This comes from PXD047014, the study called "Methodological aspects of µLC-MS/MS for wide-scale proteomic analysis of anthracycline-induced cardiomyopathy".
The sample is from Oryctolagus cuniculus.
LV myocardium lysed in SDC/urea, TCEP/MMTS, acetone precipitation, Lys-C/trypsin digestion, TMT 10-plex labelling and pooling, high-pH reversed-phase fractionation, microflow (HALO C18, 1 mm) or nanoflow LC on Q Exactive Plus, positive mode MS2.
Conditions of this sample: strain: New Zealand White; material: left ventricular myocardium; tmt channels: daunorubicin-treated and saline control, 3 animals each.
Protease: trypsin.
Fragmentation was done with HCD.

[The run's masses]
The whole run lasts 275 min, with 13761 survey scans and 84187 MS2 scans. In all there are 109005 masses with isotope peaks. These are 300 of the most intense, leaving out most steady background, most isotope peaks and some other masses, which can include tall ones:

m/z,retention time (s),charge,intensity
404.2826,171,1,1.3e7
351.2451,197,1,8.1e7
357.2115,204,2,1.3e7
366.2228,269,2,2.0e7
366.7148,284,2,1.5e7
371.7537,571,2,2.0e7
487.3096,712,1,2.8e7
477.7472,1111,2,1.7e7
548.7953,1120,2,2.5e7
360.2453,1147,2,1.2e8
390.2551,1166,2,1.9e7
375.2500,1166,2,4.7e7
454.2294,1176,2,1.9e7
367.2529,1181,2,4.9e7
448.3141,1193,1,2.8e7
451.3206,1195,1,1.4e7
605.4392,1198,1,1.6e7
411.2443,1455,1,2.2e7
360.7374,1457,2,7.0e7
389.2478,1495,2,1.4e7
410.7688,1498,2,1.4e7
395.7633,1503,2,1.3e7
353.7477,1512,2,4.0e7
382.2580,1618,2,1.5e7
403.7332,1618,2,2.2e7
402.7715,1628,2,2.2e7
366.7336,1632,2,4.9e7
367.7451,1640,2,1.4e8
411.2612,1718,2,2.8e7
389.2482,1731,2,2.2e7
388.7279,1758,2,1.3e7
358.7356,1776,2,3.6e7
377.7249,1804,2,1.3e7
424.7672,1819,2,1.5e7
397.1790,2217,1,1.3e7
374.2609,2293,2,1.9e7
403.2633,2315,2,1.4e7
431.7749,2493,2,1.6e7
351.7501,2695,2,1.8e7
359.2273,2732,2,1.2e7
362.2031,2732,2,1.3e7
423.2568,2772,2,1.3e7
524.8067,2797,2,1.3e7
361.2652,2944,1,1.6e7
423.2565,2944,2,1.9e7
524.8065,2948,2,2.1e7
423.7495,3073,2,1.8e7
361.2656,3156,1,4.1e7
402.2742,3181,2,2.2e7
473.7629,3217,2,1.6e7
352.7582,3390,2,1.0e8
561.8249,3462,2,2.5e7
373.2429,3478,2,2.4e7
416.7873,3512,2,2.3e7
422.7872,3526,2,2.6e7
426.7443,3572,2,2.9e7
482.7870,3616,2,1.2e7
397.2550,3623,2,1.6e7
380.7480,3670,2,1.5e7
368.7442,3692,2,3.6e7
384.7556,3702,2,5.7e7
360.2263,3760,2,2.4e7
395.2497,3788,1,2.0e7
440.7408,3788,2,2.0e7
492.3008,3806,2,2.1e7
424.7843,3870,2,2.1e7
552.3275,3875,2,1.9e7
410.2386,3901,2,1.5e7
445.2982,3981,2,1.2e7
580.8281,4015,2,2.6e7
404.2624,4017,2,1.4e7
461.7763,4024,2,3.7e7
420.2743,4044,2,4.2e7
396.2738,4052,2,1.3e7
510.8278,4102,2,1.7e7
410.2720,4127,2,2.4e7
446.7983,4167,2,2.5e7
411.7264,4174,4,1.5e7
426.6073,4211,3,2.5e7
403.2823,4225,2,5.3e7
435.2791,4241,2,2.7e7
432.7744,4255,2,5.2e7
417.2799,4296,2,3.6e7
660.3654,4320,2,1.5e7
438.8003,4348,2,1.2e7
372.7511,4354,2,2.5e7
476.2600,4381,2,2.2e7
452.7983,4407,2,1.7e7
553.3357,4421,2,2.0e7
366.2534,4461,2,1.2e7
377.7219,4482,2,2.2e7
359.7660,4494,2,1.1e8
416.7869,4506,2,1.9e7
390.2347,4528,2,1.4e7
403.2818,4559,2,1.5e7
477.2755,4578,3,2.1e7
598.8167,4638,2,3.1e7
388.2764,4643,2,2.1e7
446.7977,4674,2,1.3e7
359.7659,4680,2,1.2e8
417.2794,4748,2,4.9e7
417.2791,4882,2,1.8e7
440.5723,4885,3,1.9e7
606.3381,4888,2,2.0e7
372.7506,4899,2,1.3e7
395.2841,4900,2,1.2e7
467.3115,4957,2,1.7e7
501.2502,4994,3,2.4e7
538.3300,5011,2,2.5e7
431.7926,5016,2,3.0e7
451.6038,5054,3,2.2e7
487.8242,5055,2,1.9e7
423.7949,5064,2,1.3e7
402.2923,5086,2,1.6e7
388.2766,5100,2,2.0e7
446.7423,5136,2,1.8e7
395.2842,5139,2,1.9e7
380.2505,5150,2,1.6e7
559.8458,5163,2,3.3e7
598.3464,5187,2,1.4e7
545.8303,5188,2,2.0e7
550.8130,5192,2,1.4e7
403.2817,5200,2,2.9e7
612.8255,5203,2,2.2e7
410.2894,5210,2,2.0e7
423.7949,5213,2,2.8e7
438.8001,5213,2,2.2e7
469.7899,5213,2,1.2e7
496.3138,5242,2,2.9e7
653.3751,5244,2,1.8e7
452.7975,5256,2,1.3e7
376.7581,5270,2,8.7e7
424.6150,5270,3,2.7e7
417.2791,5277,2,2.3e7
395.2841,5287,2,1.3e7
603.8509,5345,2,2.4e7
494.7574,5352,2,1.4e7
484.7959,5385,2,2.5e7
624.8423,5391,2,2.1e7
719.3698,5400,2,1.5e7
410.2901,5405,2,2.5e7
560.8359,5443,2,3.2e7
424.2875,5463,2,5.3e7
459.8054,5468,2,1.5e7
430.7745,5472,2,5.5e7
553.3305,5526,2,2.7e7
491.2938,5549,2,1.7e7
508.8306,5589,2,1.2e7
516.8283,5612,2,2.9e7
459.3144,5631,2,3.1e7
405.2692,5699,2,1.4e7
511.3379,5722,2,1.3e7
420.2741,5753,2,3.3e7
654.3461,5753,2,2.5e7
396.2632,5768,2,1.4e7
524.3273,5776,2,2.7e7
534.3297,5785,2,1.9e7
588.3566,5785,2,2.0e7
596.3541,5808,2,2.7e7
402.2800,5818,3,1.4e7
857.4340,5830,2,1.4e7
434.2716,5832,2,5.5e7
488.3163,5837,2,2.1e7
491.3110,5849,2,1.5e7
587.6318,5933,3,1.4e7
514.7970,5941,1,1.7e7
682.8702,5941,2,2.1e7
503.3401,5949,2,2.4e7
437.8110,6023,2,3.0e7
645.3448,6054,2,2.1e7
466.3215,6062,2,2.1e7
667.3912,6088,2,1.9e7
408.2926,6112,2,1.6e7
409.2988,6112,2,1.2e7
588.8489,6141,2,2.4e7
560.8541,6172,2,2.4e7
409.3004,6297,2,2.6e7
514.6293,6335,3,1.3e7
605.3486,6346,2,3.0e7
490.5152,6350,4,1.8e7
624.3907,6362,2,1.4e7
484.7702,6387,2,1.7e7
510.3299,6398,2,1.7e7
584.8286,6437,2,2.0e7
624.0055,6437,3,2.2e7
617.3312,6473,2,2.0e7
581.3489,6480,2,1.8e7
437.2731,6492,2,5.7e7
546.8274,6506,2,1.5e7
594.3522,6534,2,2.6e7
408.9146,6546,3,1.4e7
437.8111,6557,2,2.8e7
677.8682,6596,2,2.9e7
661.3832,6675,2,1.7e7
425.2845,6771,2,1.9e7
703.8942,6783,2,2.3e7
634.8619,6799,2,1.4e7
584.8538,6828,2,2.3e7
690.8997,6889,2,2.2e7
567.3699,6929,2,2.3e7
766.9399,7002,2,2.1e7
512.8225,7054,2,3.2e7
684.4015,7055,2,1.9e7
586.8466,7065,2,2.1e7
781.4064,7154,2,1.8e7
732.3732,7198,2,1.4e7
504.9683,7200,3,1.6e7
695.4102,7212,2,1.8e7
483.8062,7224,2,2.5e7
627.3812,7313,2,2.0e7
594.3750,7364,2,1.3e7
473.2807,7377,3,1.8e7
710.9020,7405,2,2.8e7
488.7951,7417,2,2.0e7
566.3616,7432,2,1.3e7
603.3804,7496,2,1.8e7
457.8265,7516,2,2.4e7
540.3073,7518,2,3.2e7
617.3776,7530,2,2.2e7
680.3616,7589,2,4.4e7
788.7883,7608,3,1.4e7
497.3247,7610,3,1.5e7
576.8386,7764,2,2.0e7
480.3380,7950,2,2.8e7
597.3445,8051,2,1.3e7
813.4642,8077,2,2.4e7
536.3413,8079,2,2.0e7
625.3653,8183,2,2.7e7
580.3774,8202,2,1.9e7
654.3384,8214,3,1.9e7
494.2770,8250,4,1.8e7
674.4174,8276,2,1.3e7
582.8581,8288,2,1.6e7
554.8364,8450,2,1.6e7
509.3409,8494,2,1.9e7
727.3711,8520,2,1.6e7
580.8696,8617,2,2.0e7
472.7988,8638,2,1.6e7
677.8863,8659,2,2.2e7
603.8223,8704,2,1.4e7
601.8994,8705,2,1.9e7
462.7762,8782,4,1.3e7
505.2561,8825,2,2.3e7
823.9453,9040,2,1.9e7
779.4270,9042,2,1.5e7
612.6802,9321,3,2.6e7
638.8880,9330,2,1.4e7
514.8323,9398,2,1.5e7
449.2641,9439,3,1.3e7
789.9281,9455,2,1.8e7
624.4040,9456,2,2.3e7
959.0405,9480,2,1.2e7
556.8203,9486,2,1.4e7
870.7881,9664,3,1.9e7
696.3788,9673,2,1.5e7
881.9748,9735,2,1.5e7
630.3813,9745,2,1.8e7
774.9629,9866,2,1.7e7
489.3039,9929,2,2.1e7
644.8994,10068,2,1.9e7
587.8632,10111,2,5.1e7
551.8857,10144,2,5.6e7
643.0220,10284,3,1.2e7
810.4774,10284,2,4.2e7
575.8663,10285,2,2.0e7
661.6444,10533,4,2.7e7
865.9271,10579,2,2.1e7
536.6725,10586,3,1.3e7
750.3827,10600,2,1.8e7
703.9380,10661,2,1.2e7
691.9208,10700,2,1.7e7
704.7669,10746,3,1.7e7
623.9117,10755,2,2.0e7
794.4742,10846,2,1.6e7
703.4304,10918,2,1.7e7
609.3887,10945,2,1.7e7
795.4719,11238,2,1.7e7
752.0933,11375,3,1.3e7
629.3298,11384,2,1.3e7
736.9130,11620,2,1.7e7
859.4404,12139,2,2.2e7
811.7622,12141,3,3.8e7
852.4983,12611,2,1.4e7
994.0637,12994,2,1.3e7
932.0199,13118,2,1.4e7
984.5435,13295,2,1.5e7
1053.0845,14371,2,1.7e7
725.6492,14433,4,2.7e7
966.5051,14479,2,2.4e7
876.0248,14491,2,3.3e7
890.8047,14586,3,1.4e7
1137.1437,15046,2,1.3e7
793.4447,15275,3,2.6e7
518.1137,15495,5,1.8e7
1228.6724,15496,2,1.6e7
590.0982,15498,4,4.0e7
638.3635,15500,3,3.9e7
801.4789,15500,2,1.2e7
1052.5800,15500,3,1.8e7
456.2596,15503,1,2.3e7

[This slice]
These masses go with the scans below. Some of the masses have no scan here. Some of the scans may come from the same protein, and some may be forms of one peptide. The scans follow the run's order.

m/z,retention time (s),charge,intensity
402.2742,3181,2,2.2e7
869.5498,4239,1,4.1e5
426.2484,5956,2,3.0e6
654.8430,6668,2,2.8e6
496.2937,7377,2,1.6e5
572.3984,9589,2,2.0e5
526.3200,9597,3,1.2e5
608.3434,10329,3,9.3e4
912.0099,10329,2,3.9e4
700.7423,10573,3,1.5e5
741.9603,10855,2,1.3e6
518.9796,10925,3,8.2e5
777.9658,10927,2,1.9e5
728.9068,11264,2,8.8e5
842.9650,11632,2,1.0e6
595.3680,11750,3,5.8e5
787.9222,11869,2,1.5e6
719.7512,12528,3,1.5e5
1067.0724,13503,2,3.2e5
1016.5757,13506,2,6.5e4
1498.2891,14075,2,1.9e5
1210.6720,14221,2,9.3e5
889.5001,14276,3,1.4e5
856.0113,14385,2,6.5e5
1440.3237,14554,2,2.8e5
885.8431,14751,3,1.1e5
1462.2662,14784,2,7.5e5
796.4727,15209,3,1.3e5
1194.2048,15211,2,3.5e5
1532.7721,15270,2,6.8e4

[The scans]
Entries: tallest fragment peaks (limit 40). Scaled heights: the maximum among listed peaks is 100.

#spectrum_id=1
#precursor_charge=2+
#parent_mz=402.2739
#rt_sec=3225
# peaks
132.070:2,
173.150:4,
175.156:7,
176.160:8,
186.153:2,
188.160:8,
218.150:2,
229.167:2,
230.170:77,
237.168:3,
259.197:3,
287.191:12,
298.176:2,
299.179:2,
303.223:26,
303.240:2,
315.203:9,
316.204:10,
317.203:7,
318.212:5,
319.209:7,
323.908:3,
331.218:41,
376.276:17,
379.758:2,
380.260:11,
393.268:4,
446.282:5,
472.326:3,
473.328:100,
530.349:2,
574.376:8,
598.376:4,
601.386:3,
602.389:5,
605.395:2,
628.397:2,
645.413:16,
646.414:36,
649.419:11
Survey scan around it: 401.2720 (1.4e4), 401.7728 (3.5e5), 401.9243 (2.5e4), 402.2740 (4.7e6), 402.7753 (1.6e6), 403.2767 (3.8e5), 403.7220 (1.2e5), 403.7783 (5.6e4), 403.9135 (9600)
Leading candidate: no reliable match

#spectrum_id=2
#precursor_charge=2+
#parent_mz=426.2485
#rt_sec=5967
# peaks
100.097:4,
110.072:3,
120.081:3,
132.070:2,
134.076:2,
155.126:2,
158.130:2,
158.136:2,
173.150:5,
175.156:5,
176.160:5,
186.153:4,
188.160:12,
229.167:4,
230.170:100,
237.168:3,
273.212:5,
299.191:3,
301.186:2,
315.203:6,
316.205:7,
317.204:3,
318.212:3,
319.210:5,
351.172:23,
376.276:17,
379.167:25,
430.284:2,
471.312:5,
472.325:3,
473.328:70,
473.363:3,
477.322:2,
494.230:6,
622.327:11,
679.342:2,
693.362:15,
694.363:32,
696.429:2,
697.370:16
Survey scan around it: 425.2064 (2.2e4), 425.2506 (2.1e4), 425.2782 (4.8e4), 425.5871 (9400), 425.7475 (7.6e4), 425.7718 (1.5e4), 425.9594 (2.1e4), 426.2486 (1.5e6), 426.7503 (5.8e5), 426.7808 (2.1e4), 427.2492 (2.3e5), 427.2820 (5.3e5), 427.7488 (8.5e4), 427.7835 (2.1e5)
Leading candidate: unassigned

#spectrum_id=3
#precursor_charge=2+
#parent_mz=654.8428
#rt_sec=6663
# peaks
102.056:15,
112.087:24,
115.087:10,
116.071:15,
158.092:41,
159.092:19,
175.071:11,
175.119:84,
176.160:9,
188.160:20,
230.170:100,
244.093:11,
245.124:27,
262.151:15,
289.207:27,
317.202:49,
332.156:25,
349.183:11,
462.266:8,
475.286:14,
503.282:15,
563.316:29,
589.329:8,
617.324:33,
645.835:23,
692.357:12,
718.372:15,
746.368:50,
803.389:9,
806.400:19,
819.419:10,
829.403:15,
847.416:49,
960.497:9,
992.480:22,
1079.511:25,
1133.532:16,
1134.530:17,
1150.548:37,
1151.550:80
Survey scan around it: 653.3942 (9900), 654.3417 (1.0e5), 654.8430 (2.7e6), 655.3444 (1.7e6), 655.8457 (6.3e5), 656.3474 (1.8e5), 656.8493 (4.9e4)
Leading candidate: [TMT6plex]-SWNETLSSR - confident
Protein: ATP synthase peripheral stalk subunit d (ATP5PD, G1T9N2)
Annotation:
mz,ion
102.06,imm. E
112.09,imm. R-NH3
158.09,y1-NH3
159.09,imm. W
175.07,internal SS
175.12,y1
230.17,intact tag
244.09,internal NE
245.12,y2-NH3
262.15,y2
289.21,a1
317.20,b1
332.16,y3-NH3
349.18,y3
462.27,y4
475.29,a2
503.28,b2
563.32,y5
589.33,a3
617.32,b3
645.84,p-H2O(2+)
692.36,y6
718.37,a4
746.37,b4
806.40,y7
819.42,a5
829.40,b5-H2O
847.42,b5
960.50,b6
992.48,y8

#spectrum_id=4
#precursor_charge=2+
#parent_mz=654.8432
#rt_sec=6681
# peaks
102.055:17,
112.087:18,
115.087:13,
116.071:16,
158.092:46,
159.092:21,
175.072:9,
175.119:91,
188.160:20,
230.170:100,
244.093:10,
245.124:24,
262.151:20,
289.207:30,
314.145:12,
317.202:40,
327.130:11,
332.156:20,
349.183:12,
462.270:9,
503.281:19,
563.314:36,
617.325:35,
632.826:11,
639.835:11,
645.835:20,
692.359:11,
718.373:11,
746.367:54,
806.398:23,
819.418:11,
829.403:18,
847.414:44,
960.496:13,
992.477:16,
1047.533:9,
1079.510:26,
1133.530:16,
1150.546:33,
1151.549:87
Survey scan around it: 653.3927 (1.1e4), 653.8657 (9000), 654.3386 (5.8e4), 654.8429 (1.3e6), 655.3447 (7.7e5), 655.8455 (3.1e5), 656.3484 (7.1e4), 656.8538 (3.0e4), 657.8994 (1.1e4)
Same precursor as scan 3 and at about the same time. The peaks in common include scan 3's y1, y2, y3, y4, y5, y6, y7 and y8.
Leading candidate: [TMT6plex]-SWNETLSSR - confident
Protein: ATP synthase peripheral stalk subunit d (ATP5PD, G1T9N2)
Annotation:
mz,ion
102.06,imm. E
112.09,imm. R-NH3
158.09,y1-NH3
159.09,imm. W
175.07,internal SS
175.12,y1
230.17,intact tag
244.09,internal NE
245.12,y2-NH3
262.15,y2
289.21,a1
317.20,b1
332.16,y3-NH3
349.18,y3
462.27,y4
503.28,b2
563.31,y5
617.33,b3
645.84,p-H2O(2+)
692.36,y6
718.37,a4
746.37,b4
806.40,y7
819.42,a5
829.40,b5-H2O
847.41,b5
960.50,b6
992.48,y8
1047.53,b7

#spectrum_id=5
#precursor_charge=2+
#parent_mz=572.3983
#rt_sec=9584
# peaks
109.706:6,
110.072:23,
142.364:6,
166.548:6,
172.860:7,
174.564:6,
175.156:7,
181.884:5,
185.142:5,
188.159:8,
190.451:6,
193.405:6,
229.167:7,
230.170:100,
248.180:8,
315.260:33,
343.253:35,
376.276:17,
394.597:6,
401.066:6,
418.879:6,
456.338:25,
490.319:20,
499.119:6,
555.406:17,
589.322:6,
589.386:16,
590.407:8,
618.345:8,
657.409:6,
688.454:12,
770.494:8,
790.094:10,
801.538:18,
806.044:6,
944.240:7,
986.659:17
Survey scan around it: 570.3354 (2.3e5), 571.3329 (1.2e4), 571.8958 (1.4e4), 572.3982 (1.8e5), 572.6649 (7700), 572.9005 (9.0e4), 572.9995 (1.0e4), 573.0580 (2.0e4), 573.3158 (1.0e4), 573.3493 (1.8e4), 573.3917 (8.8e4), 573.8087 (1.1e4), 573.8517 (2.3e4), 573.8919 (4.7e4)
Leading candidate: [TMT6plex]-LLVAAAK[TMT6plex] - unlikely
Protein: Exostosin-1 (EXT1, G1T8X8), if the peptide is right
Annotation:
mz,ion
230.17,intact tag
315.26,a1
343.25,b1
376.28,y1
456.34,b2
555.41,b3
589.39,y4
688.45,y5
801.54,y6

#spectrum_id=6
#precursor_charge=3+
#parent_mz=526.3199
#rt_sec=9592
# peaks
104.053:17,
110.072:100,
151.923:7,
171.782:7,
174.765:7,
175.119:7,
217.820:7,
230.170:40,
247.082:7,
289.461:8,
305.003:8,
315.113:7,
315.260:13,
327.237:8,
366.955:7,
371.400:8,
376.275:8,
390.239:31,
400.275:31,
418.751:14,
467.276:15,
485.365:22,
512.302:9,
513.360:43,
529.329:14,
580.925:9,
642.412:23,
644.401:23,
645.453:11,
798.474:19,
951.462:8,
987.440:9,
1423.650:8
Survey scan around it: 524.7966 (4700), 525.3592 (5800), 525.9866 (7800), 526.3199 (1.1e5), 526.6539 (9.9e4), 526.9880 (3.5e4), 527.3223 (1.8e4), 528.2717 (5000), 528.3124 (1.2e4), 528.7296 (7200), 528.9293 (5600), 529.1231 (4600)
Leading candidate: [TMT6plex]-IGIMPGHIH[Oxidation]K[TMT6plex] - probable
Protein: Succinate--CoA ligase [ADP/GDP-forming] subunit alpha, mitochondrial (SUCLG1, A0A5F9D3I3)
Annotation:
mz,ion
104.05,imm. M
110.07,imm. H
230.17,intact tag
315.26,a1
376.28,y1
390.24,y4(2+)
400.28,b2
418.75,y5(2+)
467.28,y6(2+)
485.37,a3
512.30,y2-NH3
513.36,b3
529.33,y2
642.41,y3
644.40,b4
798.47,b6

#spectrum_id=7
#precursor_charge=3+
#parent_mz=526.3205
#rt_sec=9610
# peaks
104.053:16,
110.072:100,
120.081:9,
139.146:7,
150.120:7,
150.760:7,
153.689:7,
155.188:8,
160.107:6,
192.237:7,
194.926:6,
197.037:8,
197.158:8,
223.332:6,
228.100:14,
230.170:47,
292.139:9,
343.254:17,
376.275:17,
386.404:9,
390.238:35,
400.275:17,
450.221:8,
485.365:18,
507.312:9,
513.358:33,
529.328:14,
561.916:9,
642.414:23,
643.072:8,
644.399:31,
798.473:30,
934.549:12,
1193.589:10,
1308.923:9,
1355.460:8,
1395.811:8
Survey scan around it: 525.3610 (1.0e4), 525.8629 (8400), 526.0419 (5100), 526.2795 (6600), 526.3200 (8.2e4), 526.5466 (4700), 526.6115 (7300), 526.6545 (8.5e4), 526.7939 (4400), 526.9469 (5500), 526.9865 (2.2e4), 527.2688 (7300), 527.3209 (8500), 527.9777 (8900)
The same precursor as scan 6 and at about the same time. Shared peaks include that scan's b2, b3, b4, b6, y1, y2, y3 and y4(2+).
Leading candidate: [TMT6plex]-IGIMPGHIH[Oxidation]K[TMT6plex] - probable
Protein: Succinate--CoA ligase [ADP/GDP-forming] subunit alpha, mitochondrial (SUCLG1, A0A5F9D3I3)
Annotation:
mz,ion
104.05,imm. M
110.07,imm. H
230.17,intact tag
292.14,internal PGH
343.25,b1
376.28,y1
390.24,y4(2+)
400.28,b2
485.37,a3
513.36,b3
529.33,y2
642.41,y3
644.40,b4
798.47,b6

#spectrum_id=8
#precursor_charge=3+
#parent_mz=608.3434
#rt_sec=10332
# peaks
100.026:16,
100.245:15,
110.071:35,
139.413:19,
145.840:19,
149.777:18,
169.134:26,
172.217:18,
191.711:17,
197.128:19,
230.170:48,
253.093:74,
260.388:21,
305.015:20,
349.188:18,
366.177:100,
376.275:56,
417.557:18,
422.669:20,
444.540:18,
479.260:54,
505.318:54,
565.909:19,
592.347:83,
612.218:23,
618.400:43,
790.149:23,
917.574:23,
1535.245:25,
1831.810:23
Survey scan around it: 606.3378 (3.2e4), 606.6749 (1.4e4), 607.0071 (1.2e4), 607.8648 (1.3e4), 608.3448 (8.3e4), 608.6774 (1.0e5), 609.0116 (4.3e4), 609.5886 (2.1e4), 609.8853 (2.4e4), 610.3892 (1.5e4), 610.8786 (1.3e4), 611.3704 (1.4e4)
Leading candidate: DHLLIPVSNSELEK[TMT6plex] - confident
Protein: Dimethylarginine dimethylaminohydrolase 1 (DDAH1, G1SNI4)
Annotation:
mz,ion
110.07,imm. H
169.13,internal PV-CO
197.13,internal PV
230.17,intact tag
253.09,b2
366.18,b3
376.28,y1
479.26,b4
505.32,y2
592.35,b5
618.40,y3

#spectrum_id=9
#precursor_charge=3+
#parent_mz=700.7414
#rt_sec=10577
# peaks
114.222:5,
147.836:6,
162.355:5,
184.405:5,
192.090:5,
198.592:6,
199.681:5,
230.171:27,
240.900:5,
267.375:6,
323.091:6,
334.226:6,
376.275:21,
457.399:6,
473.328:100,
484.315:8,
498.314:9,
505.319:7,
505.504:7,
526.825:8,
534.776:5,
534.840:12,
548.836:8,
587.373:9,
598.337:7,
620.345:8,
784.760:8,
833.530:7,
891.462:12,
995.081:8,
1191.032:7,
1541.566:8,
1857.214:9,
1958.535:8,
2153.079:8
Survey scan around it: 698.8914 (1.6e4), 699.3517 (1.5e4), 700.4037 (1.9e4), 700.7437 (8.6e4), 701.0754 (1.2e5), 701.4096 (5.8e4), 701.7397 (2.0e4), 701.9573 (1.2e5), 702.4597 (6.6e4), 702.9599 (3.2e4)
Leading candidate: [TMT6plex]-RIPAISQTLAEADEK[TMT6plex] - confident
Protein: Laminin subunit gamma-1 (LAMC1, G1T4M1)
Annotation:
mz,ion
230.17,intact tag
334.23,b4(2+)
376.28,y1
498.31,b7(2+)
505.32,y2
548.84,b8(2+)
620.35,y3
891.46,y6

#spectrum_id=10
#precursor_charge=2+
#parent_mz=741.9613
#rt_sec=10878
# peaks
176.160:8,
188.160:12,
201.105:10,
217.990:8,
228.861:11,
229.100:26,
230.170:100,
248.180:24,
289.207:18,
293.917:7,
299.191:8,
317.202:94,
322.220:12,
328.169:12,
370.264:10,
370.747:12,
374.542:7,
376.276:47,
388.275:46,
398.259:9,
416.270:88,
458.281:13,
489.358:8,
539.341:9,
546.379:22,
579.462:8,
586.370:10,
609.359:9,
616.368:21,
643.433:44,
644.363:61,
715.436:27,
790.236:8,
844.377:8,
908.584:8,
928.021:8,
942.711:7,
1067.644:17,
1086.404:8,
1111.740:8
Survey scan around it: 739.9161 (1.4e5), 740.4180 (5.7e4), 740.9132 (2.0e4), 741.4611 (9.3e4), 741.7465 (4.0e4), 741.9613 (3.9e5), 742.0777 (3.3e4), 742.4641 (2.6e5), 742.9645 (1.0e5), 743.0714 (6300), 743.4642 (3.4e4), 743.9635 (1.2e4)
Leading candidate: [TMT6plex]-SVPMVPPGIK[TMT6plex] - confident
Protein: Lumican (LUM, G1SP97)
Annotation:
mz,ion
201.11,internal PM-CO
229.10,internal PM
230.17,intact tag
289.21,a1
317.20,b1
328.17,internal VPM
370.75,y5(2+)
376.28,y1
388.28,a2
398.26,b2-H2O
416.27,b2
489.36,y2
546.38,y3
616.37,a4
643.43,y4
644.36,b4
1067.64,y8

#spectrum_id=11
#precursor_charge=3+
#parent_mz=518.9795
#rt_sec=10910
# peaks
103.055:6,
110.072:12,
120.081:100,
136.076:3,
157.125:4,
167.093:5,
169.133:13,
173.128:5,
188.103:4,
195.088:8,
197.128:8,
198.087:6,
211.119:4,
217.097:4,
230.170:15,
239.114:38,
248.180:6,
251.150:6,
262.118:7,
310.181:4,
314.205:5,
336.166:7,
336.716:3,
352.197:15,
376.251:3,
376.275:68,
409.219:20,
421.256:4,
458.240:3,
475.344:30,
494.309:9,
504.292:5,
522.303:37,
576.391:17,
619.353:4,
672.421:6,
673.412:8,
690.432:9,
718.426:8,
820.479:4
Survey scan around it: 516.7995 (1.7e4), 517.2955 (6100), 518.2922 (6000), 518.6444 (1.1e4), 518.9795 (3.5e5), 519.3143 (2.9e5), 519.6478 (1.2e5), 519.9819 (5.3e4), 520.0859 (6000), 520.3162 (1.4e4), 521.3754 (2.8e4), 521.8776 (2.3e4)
Leading candidate: THLGLPVFNTVK[TMT6plex] - confident
Protein: Succinate--CoA ligase [ADP/GDP-forming] subunit alpha, mitochondrial (SUCLG1, A0A5F9D3I3)
Annotation:
mz,ion
110.07,imm. H
120.08,imm. F
169.13,internal PV-CO
197.13,internal PV
211.12,a2
230.17,intact tag
239.11,b2
251.15,internal HL
262.12,internal FN
310.18,b6(2+)
336.72,y4-H2O(2+)
352.20,b3
376.28,y1
409.22,b4
421.26,internal HLGL
458.24,internal PVFN
475.34,y2
494.31,a5
504.29,b5-H2O
522.30,b5
576.39,y3
619.35,b6
672.42,y4-H2O
673.41,y4-NH3
690.43,y4
718.43,b7
820.48,y5-NH3

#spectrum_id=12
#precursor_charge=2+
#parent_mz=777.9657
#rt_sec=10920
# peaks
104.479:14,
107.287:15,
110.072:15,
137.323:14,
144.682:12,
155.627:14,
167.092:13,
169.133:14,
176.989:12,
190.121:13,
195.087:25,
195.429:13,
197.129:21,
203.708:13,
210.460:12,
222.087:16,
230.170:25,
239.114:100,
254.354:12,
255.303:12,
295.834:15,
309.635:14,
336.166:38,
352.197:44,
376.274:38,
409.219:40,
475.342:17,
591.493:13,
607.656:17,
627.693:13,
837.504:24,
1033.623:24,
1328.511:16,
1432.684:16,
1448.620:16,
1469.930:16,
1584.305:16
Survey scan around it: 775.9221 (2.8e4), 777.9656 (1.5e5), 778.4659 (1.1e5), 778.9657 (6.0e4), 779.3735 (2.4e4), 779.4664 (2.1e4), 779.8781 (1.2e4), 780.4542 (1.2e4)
Same neutral mass as scan 11, at another charge and at about the same time. Recurring here: scan 11's b2, b3, b4, y1 and y2.
Leading candidate: THLGLPVFNTVK[TMT6plex] - confident
Protein: Succinate--CoA ligase [ADP/GDP-forming] subunit alpha, mitochondrial (SUCLG1, A0A5F9D3I3)
Annotation:
mz,ion
110.07,imm. H
230.17,intact tag
239.11,b2
352.20,b3
376.27,y1
409.22,b4
475.34,y2
837.50,y5
1033.62,y7

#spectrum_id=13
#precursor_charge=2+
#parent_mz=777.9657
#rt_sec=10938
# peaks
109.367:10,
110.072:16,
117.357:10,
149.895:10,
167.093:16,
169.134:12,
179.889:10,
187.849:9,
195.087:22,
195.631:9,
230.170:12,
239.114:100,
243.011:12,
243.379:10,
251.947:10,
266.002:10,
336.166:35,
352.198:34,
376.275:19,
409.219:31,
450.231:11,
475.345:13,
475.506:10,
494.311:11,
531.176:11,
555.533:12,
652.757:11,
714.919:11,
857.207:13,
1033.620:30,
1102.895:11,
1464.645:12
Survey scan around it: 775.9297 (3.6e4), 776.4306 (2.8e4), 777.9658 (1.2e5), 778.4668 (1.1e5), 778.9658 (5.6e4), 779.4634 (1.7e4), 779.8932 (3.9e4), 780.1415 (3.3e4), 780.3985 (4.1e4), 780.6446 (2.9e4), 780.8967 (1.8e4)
Same precursor as scan 12 and at about the same time. Shared peaks include scan 12's b2, b3, b4, y1, y2 and y7.
Leading candidate: THLGLPVFNTVK[TMT6plex] - confident
Protein: Succinate--CoA ligase [ADP/GDP-forming] subunit alpha, mitochondrial (SUCLG1, A0A5F9D3I3)
Annotation:
mz,ion
110.07,imm. H
230.17,intact tag
239.11,b2
352.20,b3
376.28,y1
409.22,b4
475.35,y2
1033.62,y7

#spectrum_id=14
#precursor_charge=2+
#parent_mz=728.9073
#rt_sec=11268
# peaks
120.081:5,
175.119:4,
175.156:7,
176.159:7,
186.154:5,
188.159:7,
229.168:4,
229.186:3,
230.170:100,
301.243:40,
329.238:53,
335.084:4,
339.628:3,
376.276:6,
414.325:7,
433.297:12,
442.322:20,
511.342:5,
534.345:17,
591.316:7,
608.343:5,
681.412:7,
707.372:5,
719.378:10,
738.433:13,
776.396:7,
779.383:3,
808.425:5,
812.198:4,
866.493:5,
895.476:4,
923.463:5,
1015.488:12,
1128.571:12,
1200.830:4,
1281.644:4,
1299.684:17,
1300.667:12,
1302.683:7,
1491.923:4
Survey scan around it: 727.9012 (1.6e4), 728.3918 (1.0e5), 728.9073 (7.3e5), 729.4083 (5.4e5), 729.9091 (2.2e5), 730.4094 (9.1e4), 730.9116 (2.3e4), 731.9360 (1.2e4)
Leading candidate: [TMT6plex]-VIC[Methylthio]QGFTGK[TMT6plex] - confident
Protein: Succinate--CoA ligase [ADP/GDP-forming] subunit alpha, mitochondrial (SUCLG1, A0A5F9D3I3)
Annotation:
mz,ion
120.08,imm. F
230.17,intact tag
301.24,a1
329.24,b1
335.08,internal C[Methylthio]QG
376.28,y1
414.33,a2
433.30,y2
442.32,b2
534.35,y3
591.32,b3
681.41,y4
719.38,b4
738.43,y5
776.40,b5
866.49,y6
895.48,a6
923.46,b6
1015.49,y7
1128.57,y8

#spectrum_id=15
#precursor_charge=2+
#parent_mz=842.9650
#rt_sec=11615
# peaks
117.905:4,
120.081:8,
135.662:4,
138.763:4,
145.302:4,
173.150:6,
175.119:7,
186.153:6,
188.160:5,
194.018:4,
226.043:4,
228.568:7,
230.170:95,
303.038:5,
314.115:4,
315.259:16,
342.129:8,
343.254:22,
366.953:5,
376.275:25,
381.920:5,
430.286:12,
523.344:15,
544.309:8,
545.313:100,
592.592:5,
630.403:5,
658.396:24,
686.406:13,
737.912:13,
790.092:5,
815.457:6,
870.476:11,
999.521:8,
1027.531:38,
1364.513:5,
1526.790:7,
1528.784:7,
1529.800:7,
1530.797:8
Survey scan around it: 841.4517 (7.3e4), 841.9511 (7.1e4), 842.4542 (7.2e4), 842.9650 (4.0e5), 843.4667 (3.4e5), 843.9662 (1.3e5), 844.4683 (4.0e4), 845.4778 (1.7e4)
Leading candidate: [TMT6plex]-ISDIPDEYFK[TMT6plex] - confident
Protein: Lumican (LUM, G1SP97)
Annotation:
mz,ion
120.08,imm. F
230.17,intact tag
315.26,a1
342.13,internal PDE
343.25,b1
376.28,y1
430.29,b2
523.34,y2
545.31,b3
630.40,a4
658.40,b4
686.41,y3
815.46,y4
870.48,b6
999.52,b7
1027.53,y6

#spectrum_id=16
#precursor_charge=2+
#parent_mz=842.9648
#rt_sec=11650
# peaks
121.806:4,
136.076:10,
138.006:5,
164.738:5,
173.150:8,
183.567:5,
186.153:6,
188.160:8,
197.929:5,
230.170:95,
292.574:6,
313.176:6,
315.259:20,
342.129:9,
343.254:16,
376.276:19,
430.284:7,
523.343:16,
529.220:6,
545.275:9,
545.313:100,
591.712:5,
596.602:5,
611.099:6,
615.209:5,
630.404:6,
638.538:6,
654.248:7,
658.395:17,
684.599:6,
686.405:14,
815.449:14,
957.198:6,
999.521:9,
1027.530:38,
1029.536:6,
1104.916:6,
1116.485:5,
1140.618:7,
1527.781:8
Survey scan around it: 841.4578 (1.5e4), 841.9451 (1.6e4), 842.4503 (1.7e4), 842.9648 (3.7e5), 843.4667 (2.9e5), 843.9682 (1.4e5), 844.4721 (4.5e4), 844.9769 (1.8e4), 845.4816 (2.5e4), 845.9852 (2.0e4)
The same precursor as scan 15. The peaks in common include scan 15's b3, b4, b7, y1, y2, y3, y4 and y6.
Leading candidate: [TMT6plex]-ISDIPDEYFK[TMT6plex] - confident
Protein: Lumican (LUM, G1SP97)
Annotation:
mz,ion
136.08,imm. Y
230.17,intact tag
315.26,a1
342.13,internal PDE
343.25,b1
376.28,y1
430.28,b2
523.34,y2
545.31,b3
630.40,a4
658.40,b4
686.41,y3
815.45,y4
999.52,b7
1027.53,y6
1140.62,y7

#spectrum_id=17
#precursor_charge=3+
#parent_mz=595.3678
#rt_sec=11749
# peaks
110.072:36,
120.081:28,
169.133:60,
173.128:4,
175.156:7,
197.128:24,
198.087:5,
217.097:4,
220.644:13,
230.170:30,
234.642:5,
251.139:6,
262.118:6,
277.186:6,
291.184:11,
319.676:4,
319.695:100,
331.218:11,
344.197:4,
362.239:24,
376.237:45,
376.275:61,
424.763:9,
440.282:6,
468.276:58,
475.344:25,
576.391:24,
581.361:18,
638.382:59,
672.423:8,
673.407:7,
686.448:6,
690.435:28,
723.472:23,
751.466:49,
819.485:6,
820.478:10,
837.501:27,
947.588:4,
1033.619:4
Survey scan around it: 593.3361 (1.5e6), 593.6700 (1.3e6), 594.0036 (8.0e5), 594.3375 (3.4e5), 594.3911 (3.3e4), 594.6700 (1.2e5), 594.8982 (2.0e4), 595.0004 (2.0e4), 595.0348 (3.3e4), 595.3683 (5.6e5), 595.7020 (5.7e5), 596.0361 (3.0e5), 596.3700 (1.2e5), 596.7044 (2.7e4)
Relative to scan 12, the neutral mass is about 229.16 Da heavier. Recurring here: that scan's y1, y2, y5 and y7. Shifted by that mass: scan 12's b2 to 468.28, b3 to 581.36, b4 to 638.38.
Leading candidate: [TMT6plex]-THLGLPVFNTVK[TMT6plex] - confident
Protein: Succinate--CoA ligase [ADP/GDP-forming] subunit alpha, mitochondrial (SUCLG1, A0A5F9D3I3)
Annotation:
mz,ion
110.07,imm. H
120.08,imm. F
169.13,internal PV-CO
197.13,internal PV
230.17,intact tag
234.64,b2(2+)
262.12,internal FN
291.18,b3(2+)
319.70,b4(2+)
331.22,b1
344.20,internal PVF
376.24,b5(2+)
376.28,y1
424.76,b6(2+)
440.28,a2
468.28,b2
475.34,y2
576.39,y3
581.36,b3
638.38,b4
672.42,y4-H2O
673.41,y4-NH3
690.44,y4
723.47,a5
751.47,b5
819.49,y5-H2O
820.48,y5-NH3
837.50,y5
947.59,b7
1033.62,y7

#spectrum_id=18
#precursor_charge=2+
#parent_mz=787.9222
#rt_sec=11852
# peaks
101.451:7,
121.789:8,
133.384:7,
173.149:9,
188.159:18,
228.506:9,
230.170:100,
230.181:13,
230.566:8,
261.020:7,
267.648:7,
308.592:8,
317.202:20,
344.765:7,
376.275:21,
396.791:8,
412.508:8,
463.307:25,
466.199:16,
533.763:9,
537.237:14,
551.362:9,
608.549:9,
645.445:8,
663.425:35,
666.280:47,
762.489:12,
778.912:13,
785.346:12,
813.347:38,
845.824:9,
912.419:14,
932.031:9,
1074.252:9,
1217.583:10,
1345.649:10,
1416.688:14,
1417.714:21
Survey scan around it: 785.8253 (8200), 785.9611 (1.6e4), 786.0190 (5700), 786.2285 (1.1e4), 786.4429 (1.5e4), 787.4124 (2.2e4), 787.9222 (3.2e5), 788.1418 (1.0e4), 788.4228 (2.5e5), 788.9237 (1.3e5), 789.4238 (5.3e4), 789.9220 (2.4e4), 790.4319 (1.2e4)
Leading candidate: [TMT6plex]-SC[Methylthio]AEFVSLSK[TMT6plex] - confident
Protein: ATP synthase peripheral stalk subunit d (ATP5PD, G1T9N2)
Annotation:
mz,ion
230.17,intact tag
317.20,b1
376.28,y1
463.31,y2
466.20,b2
537.24,b3
663.43,y4
666.28,b4
762.49,y5
778.91,p-H2O(2+)
813.35,b5
912.42,b6

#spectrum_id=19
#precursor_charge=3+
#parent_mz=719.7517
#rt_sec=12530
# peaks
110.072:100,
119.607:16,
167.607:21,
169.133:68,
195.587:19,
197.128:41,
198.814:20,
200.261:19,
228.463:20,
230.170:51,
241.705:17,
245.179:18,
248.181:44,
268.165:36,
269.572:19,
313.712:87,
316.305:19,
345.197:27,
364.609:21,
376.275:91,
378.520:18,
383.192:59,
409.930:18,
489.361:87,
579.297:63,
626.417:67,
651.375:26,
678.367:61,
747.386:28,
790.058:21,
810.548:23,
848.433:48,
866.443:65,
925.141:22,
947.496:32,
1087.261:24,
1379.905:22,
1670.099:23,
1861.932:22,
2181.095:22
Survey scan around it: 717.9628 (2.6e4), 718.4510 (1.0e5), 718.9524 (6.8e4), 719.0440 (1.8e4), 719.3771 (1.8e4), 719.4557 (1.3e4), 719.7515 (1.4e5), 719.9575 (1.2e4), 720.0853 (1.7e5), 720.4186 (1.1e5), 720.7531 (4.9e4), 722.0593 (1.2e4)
Leading candidate: [TMT6plex]-DYAVSTVPVADALHLK[TMT6plex] - confident
Protein: Dimethylarginine dimethylaminohydrolase 1 (DDAH1, G1SNI4)
Annotation:
mz,ion
110.07,imm. H
169.13,internal VP-CO
197.13,internal VP
230.17,intact tag
245.18,y2(2+)
268.17,internal PVA
313.71,y3(2+)
345.20,b1
376.28,y1
383.19,internal PVAD
489.36,y2
579.30,b3
626.42,y3
678.37,b4
747.39,b5-H2O
810.55,y5
848.43,b6-H2O
866.44,b6
947.50,b7-H2O

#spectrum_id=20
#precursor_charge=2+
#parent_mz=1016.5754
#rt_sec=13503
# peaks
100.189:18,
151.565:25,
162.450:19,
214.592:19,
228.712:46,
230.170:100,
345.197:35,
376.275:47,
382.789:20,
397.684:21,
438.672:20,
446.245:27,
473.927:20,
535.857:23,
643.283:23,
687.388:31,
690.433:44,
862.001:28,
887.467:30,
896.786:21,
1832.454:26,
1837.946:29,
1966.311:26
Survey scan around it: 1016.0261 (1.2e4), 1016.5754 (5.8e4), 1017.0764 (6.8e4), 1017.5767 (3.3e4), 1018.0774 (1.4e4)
Leading candidate: [TMT6plex]-DTLQEANDILSNLK[TMT6plex] - probable
Protein: Laminin subunit gamma-1 (LAMC1, G1T4M1)
Annotation:
mz,ion
230.17,intact tag
345.20,b1
376.28,y1
446.25,b2
687.39,b4
690.43,y4
887.47,b6

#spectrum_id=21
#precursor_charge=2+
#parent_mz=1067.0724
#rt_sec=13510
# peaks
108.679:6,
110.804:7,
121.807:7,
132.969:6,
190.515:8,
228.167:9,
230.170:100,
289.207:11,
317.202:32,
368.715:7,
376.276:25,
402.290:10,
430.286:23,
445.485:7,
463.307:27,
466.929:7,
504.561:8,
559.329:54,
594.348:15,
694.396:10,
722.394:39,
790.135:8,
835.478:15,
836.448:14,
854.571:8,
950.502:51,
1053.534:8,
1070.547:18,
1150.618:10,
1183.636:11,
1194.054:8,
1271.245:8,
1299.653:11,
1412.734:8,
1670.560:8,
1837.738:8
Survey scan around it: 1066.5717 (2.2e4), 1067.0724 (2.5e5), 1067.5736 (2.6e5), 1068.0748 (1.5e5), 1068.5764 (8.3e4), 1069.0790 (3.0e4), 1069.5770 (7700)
Leading candidate: [TMT6plex]-SLEYLDLSFNQMSK[TMT6plex] - confident
Protein: Lumican (LUM, G1SP97)
Annotation:
mz,ion
230.17,intact tag
289.21,a1
317.20,b1
376.28,y1
402.29,a2
430.29,b2
463.31,y2
559.33,b3
594.35,y3
694.40,a4
722.39,b4
835.48,b5
836.45,y5
950.50,b6
1070.55,y7
1150.62,b8
1183.64,y8

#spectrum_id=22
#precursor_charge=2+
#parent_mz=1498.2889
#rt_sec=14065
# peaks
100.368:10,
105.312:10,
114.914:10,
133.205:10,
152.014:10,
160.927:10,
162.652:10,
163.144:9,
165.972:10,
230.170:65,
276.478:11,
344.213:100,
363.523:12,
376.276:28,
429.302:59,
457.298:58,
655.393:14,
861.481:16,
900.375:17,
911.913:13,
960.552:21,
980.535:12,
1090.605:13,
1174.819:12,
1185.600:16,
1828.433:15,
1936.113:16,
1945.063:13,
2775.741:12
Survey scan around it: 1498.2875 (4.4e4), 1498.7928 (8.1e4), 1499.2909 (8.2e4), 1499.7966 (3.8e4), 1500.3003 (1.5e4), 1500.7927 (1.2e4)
Leading candidate: [TMT6plex]-NIPTVNENLENYYLEVNELEK[TMT6plex] - probable
Protein: Lumican (LUM, G1SP97)
Annotation:
mz,ion
230.17,intact tag
344.21,b1
376.28,y1
429.30,a2
457.30,b2
655.39,b4
861.48,y5
960.55,y6
980.54,b7-NH3

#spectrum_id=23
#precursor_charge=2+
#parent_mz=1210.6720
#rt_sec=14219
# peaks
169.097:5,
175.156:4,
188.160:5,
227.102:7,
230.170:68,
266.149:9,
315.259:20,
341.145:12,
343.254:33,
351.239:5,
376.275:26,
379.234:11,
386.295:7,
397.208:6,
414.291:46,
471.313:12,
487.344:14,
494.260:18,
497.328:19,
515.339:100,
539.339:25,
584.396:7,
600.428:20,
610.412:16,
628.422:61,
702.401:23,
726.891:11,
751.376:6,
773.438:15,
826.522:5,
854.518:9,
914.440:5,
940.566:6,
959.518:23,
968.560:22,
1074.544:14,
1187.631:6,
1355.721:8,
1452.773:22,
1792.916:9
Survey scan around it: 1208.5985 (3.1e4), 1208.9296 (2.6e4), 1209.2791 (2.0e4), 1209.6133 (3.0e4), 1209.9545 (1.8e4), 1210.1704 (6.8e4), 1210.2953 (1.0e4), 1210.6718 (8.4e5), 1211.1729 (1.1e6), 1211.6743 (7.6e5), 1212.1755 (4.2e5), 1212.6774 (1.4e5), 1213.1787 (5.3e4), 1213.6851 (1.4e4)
Leading candidate: [TMT6plex]-LATLPENPPAIDWAYYK[TMT6plex] - confident
Protein: ATP synthase peripheral stalk subunit d (ATP5PD, G1T9N2)
Annotation:
mz,ion
169.10,internal PA
227.10,internal PE
230.17,intact tag
266.15,internal PPA
315.26,a1
341.15,internal PEN
343.25,b1
376.28,y1
379.23,internal PPAI
386.30,a2
397.21,internal PAID
414.29,b2
487.34,a3
494.26,internal PPAID
497.33,b3-H2O
515.34,b3
539.34,y2
600.43,a4
610.41,b4-H2O
628.42,b4
702.40,y3
726.89,y10(2+)
773.44,y4
826.52,a6
854.52,b6
940.57,a7
959.52,y5
968.56,b7
1074.54,y6
1187.63,y7
1355.72,y9
1452.77,y10
1792.92,y13

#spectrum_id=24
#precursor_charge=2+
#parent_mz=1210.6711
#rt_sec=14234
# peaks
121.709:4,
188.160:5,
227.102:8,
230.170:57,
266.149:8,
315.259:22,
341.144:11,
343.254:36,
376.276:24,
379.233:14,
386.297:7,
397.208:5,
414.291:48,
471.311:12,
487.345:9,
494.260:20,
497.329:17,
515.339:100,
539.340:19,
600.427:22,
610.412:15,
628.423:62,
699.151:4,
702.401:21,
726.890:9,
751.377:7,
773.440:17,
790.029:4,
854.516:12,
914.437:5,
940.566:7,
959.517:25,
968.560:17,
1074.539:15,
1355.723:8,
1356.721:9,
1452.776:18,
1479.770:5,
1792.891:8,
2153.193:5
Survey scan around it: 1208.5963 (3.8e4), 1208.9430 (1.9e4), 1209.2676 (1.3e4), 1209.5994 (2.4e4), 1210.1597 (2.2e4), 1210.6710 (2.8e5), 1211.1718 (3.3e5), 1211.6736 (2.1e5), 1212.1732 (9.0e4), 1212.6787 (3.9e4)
Same precursor as scan 23 and at about the same time. Recurring here: that scan's y2, y3, y4, y5, y6, y9, y10 and y10(2+).
Leading candidate: [TMT6plex]-LATLPENPPAIDWAYYK[TMT6plex] - confident
Protein: ATP synthase peripheral stalk subunit d (ATP5PD, G1T9N2)
Annotation:
mz,ion
227.10,internal PE
230.17,intact tag
266.15,internal PPA
315.26,a1
341.14,internal PEN
343.25,b1
376.28,y1
379.23,internal PPAI
386.30,a2
397.21,internal PAID
414.29,b2
487.35,a3
494.26,internal PPAID
497.33,b3-H2O
515.34,b3
539.34,y2
600.43,a4
610.41,b4-H2O
628.42,b4
702.40,y3
726.89,y10(2+)
773.44,y4
854.52,b6
940.57,a7
959.52,y5
968.56,b7
1074.54,y6
1355.72,y9
1356.72,y9+i
1452.78,y10

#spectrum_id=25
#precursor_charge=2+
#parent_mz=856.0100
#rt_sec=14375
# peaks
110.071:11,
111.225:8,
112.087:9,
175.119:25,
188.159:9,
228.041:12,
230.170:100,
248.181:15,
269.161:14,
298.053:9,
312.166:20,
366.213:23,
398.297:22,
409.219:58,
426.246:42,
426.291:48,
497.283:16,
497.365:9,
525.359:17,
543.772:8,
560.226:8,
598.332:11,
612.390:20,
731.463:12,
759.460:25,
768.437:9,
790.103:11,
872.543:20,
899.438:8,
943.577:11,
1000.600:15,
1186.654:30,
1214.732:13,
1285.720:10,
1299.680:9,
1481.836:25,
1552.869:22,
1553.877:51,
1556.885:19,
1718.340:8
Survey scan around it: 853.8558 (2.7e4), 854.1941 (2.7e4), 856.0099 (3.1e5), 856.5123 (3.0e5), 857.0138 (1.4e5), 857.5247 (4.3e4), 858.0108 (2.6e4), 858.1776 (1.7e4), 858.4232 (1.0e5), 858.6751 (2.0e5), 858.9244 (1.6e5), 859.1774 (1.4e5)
Leading candidate: [TMT6plex]-PVVSFIAGLTAPPGR - confident
Protein: Succinate--CoA ligase [ADP/GDP-forming] subunit alpha, mitochondrial (SUCLG1, A0A5F9D3I3)
Annotation:
mz,ion
112.09,imm. R-NH3
175.12,y1
230.17,intact tag
312.17,y3-NH3
398.30,a2
409.22,y4-NH3
426.25,y4
426.29,b2
497.28,y5
497.37,a3
525.36,b3
598.33,y6
612.39,b4
731.46,a5
759.46,b5
768.44,y8
872.54,b6
943.58,b7
1000.60,b8
1186.65,y12
1214.73,b10
1285.72,y13

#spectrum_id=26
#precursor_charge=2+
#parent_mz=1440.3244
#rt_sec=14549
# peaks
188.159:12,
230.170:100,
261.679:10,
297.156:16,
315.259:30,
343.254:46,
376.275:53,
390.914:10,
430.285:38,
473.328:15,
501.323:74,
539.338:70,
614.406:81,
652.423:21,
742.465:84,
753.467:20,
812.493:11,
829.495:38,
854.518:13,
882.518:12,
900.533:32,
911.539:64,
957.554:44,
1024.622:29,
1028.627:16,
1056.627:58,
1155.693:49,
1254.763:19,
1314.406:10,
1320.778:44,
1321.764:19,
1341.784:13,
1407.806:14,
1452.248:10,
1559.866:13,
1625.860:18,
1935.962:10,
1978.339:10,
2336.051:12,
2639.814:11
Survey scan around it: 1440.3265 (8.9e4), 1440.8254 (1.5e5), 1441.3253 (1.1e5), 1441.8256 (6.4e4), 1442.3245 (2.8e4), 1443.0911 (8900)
Leading candidate: [TMT6plex]-ISALQSAGVVVSMSPAQLGTTIYK[TMT6plex] - confident
Protein: Succinate--CoA ligase [ADP/GDP-forming] subunit alpha, mitochondrial (SUCLG1, A0A5F9D3I3)
Annotation:
mz,ion
230.17,intact tag
297.16,internal PAQ
315.26,a1
343.25,b1
376.28,y1
430.29,b2
473.33,a3
501.32,b3
539.34,y2
614.41,b4
652.42,y3
742.47,b5
753.47,y4
829.50,b6
854.52,y5
882.52,b7-H2O
900.53,b7
911.54,y6
957.55,b8
1024.62,y7
1028.63,a9
1056.63,b9
1155.69,b10
1254.76,b11
1320.78,y10
1341.78,b12
1407.81,y11
1559.87,b14
1625.86,y13

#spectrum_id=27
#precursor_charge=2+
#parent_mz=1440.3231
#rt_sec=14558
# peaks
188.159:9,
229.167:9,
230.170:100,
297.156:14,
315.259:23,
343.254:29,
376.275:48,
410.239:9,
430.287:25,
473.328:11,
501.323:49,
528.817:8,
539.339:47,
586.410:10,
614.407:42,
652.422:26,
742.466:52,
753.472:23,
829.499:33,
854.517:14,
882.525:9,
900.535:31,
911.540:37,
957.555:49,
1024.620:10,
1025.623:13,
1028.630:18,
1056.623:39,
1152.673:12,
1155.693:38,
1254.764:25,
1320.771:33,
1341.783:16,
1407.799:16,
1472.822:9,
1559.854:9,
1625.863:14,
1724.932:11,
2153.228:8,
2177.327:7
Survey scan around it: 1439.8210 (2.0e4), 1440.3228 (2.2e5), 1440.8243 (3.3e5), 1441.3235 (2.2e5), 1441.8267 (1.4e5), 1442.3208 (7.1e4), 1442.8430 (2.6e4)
Same precursor as scan 26 and at about the same time. Recurring here: that scan's y3, y4, y5, y6, y7, y10, y11 and y13.
Leading candidate: [TMT6plex]-ISALQSAGVVVSMSPAQLGTTIYK[TMT6plex] - confident
Protein: Succinate--CoA ligase [ADP/GDP-forming] subunit alpha, mitochondrial (SUCLG1, A0A5F9D3I3)
Annotation:
mz,ion
230.17,intact tag
297.16,internal PAQ
315.26,a1
343.25,b1
376.28,y1
410.24,internal PAQL
430.29,b2
473.33,a3
501.32,b3
539.34,y2
586.41,a4
614.41,b4
652.42,y3
742.47,b5
753.47,y4
829.50,b6
854.52,y5
882.53,b7-H2O
900.54,b7
911.54,y6
957.56,b8
1024.62,y7
1028.63,a9
1056.62,b9
1152.67,y8
1155.69,b10
1254.76,b11
1320.77,y10
1341.78,b12
1407.80,y11
1472.82,b13
1559.85,b14
1625.86,y13
1724.93,y14

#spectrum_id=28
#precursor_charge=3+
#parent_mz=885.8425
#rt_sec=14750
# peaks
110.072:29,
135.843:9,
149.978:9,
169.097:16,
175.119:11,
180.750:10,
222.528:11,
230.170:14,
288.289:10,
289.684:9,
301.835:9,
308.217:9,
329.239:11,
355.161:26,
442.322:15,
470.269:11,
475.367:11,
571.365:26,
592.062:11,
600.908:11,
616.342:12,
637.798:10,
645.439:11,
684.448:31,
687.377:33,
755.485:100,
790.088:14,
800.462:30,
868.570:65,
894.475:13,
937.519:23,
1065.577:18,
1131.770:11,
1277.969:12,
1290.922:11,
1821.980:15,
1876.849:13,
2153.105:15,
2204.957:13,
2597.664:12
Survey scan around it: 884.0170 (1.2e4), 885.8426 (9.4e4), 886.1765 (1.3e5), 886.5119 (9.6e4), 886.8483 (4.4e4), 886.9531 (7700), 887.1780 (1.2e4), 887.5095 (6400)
Leading candidate: [TMT6plex]-VLELAIPASPEQIQHLAGAIAER - confident
Protein: Laminin subunit beta 2 (LAMB2, G1SN83)
Annotation:
mz,ion
110.07,imm. H
169.10,internal PA
175.12,y1
230.17,intact tag
329.24,b1
355.16,internal PEQ
442.32,b2
470.27,y4-H2O
571.37,b3
616.34,y6
684.45,b4
687.38,y7
755.49,b5
800.46,y8
868.57,b6
894.48,y17(2+)
937.52,y9
1065.58,y10

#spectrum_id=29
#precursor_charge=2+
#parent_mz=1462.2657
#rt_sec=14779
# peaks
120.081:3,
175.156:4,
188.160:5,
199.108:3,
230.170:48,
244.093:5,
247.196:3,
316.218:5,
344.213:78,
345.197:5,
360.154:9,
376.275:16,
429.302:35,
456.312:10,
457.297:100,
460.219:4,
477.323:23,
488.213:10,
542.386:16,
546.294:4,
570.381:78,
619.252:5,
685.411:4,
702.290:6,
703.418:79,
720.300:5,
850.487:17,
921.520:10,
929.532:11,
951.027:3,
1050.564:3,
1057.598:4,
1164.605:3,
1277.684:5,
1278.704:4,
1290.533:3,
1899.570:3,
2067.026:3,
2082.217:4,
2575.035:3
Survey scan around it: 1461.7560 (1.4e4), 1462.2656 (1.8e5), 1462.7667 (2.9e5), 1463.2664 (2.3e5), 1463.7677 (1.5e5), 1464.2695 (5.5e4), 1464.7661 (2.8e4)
Leading candidate: [TMT6plex]-NIIPFDQMTIEDLNEAFPETK[TMT6plex] - confident
Protein: ATP synthase peripheral stalk subunit d (ATP5PD, G1T9N2)
Annotation:
mz,ion
120.08,imm. F
230.17,intact tag
244.09,internal DQ
316.22,a1
344.21,b1
360.15,internal PFD
376.28,y1
429.30,a2
457.30,b2
477.32,y2
488.21,internal PFDQ
542.39,a3
570.38,b3
619.25,internal PFDQM
685.41,y4-H2O
703.42,y4
720.30,internal PFDQMT
850.49,y5
921.52,y6
929.53,b6
1050.56,y7
1164.61,y8
1277.68,y9

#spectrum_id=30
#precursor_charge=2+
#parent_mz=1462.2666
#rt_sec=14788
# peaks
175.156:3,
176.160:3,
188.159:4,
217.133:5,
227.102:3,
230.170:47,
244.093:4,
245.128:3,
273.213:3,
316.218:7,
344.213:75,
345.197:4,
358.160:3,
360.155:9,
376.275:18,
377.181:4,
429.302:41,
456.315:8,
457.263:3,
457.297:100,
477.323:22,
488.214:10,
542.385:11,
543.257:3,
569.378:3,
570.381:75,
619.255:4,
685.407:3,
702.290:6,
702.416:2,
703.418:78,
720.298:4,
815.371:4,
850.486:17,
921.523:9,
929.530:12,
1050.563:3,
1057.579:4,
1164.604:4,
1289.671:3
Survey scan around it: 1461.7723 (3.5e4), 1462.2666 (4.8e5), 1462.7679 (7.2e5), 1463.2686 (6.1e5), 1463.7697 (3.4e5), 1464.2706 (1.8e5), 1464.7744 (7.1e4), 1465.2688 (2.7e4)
Same precursor as scan 29 and at about the same time. The peaks in common include scan 29's b6, y1, y2, y4, y5, y6, y7 and y8.
Leading candidate: [TMT6plex]-NIIPFDQMTIEDLNEAFPETK[TMT6plex] - confident
Protein: ATP synthase peripheral stalk subunit d (ATP5PD, G1T9N2)
Annotation:
mz,ion
217.13,internal PF-CO
227.10,internal PE
230.17,intact tag
244.09,internal DQ
245.13,internal PF
316.22,a1
344.21,b1
358.16,internal IED
360.16,internal PFD
376.28,y1
429.30,a2
457.30,b2
477.32,y2
488.21,internal PFDQ
542.39,a3
570.38,b3
619.26,internal PFDQM
685.41,y4-H2O
703.42,y4
720.30,internal PFDQMT
850.49,y5
921.52,y6
929.53,b6
1050.56,y7
1057.58,b7
1164.60,y8
1289.67,b9

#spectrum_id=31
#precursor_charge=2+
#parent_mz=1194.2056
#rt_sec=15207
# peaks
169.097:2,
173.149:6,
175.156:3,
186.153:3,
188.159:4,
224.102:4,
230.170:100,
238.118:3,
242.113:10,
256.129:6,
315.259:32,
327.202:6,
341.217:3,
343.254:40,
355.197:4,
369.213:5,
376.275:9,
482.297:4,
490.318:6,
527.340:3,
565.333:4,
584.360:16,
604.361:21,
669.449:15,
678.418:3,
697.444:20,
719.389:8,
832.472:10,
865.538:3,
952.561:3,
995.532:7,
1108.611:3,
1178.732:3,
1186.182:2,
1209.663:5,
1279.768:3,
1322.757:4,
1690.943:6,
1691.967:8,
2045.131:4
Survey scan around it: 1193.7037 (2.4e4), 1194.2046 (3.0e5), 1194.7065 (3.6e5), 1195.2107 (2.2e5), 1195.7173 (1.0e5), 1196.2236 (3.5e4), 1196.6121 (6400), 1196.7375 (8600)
Leading candidate: [TMT6plex]-LPSGLPASLLTLYLDNNK[TMT6plex] - confident
Protein: Lumican (LUM, G1SP97)
Annotation:
mz,ion
169.10,internal PA
224.10,internal PSG-H2O
230.17,intact tag
238.12,internal PAS-H2O
242.11,internal PSG
256.13,internal PAS
315.26,a1
343.25,b1
355.20,internal PSGL
369.21,internal LPAS
376.28,y1
482.30,internal PASLL
490.32,y2
527.34,b3
584.36,b4
604.36,y3
669.45,a5
697.44,b5
719.39,y4
832.47,y5
865.54,b7
952.56,b8
995.53,y6
1108.61,y7
1178.73,b10
1209.66,y8
1279.77,b11
1322.76,y9
1690.94,y13
2045.13,y17

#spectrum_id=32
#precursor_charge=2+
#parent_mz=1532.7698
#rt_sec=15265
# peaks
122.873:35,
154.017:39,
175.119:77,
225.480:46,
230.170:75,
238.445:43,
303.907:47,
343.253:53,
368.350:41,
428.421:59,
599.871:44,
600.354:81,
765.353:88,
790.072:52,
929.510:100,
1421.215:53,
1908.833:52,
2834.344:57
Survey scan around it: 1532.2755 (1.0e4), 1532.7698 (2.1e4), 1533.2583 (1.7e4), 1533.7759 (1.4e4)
Leading candidate: [TMT6plex]-LQELESLIANLGTGDEAVTDQAFEDR with an M+1 precursor - possible; [TMT6plex]-LQELESLIAN[Deamidated]LGTGDEAVTDQAFEDR - unlikely
A deamidated peptide is hard to tell from a heavier isotope of the unmodified one.
Protein: Laminin subunit gamma-1 (LAMC1, G1T4M1), if the peptide is right
Annotation under the best match:
mz,ion
175.12,y1
230.17,intact tag
343.25,b1
600.35,b3
765.35,y6
929.51,b6
1908.83,y18

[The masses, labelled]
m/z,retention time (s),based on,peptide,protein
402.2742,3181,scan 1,not assigned,-
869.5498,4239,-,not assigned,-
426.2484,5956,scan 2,not assigned,-
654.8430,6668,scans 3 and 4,[TMT6plex]-SWNETLSSR,ATP5PD
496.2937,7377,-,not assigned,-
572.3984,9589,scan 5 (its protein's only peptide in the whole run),[TMT6plex]-LLVAAAK[TMT6plex] (only a guess),"EXT1, if the peptide is right (rests on one peptide)"
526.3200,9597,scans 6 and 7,[TMT6plex]-IGIMPGHIH[Oxidation]K[TMT6plex],SUCLG1
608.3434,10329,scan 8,DHLLIPVSNSELEK[TMT6plex],DDAH1
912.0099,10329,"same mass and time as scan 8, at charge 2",DHLLIPVSNSELEK[TMT6plex],DDAH1
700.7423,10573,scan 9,[TMT6plex]-RIPAISQTLAEADEK[TMT6plex],LAMC1
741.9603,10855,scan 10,[TMT6plex]-SVPMVPPGIK[TMT6plex],LUM
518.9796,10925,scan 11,THLGLPVFNTVK[TMT6plex],SUCLG1
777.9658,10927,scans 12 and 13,THLGLPVFNTVK[TMT6plex],SUCLG1
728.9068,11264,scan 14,[TMT6plex]-VIC[Methylthio]QGFTGK[TMT6plex],SUCLG1
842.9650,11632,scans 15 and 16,[TMT6plex]-ISDIPDEYFK[TMT6plex],LUM
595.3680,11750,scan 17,[TMT6plex]-THLGLPVFNTVK[TMT6plex],SUCLG1
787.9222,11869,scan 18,[TMT6plex]-SC[Methylthio]AEFVSLSK[TMT6plex],ATP5PD
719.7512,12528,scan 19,[TMT6plex]-DYAVSTVPVADALHLK[TMT6plex],DDAH1
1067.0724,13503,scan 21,[TMT6plex]-SLEYLDLSFNQMSK[TMT6plex],LUM
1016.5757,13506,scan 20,[TMT6plex]-DTLQEANDILSNLK[TMT6plex],LAMC1
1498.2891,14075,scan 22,[TMT6plex]-NIPTVNENLENYYLEVNELEK[TMT6plex],LUM
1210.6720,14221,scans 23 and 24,[TMT6plex]-LATLPENPPAIDWAYYK[TMT6plex],ATP5PD
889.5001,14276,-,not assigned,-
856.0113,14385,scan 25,[TMT6plex]-PVVSFIAGLTAPPGR,SUCLG1
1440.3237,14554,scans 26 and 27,[TMT6plex]-ISALQSAGVVVSMSPAQLGTTIYK[TMT6plex],SUCLG1
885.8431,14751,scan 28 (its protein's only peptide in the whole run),[TMT6plex]-VLELAIPASPEQIQHLAGAIAER,LAMB2 (rests on one peptide)
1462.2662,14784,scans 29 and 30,[TMT6plex]-NIIPFDQMTIEDLNEAFPETK[TMT6plex],ATP5PD
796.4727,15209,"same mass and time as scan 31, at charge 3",[TMT6plex]-LPSGLPASLLTLYLDNNK[TMT6plex],LUM
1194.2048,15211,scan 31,[TMT6plex]-LPSGLPASLLTLYLDNNK[TMT6plex],LUM
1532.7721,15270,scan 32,[TMT6plex]-LQELESLIANLGTGDEAVTDQAFEDR with an M+1 precursor (uncertain),"LAMC1, if the peptide is right"

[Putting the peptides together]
- Scans 3, 4, 18, 23, 24, 29 and 30: 4 peptides of ATP synthase peripheral stalk subunit d (ATP5PD, G1T9N2). These scans cover residues 33-58, 76-85 and 100-120 of its 137 residues.
- Scans 6, 7, 11, 12, 13, 14, 17, 25, 26 and 27: 5 peptides of Succinate--CoA ligase [ADP/GDP-forming] subunit alpha, mitochondrial (SUCLG1, A0A5F9D3I3). These scans cover residues 58-66, 94-105, 183-192, 281-295 and 315-338 of its 361 residues.
- Scans 8 and 19: 2 peptides of Dimethylarginine dimethylaminohydrolase 1 (DDAH1, G1SNI4). These scans cover residues 211-226 and 305-318 of its 336 residues.
- Scans 9 and 20: 2 peptides of Laminin subunit gamma-1 (LAMC1, G1T4M1). These scans cover residues 757-770 and 789-803 of its 998 residues. Scan 32 may belong here too.
- Scans 10, 15, 16, 21, 22 and 31: 5 peptides of Lumican (LUM, G1SP97). These scans cover residues 60-69, 185-226 and 268-288 of its 338 residues.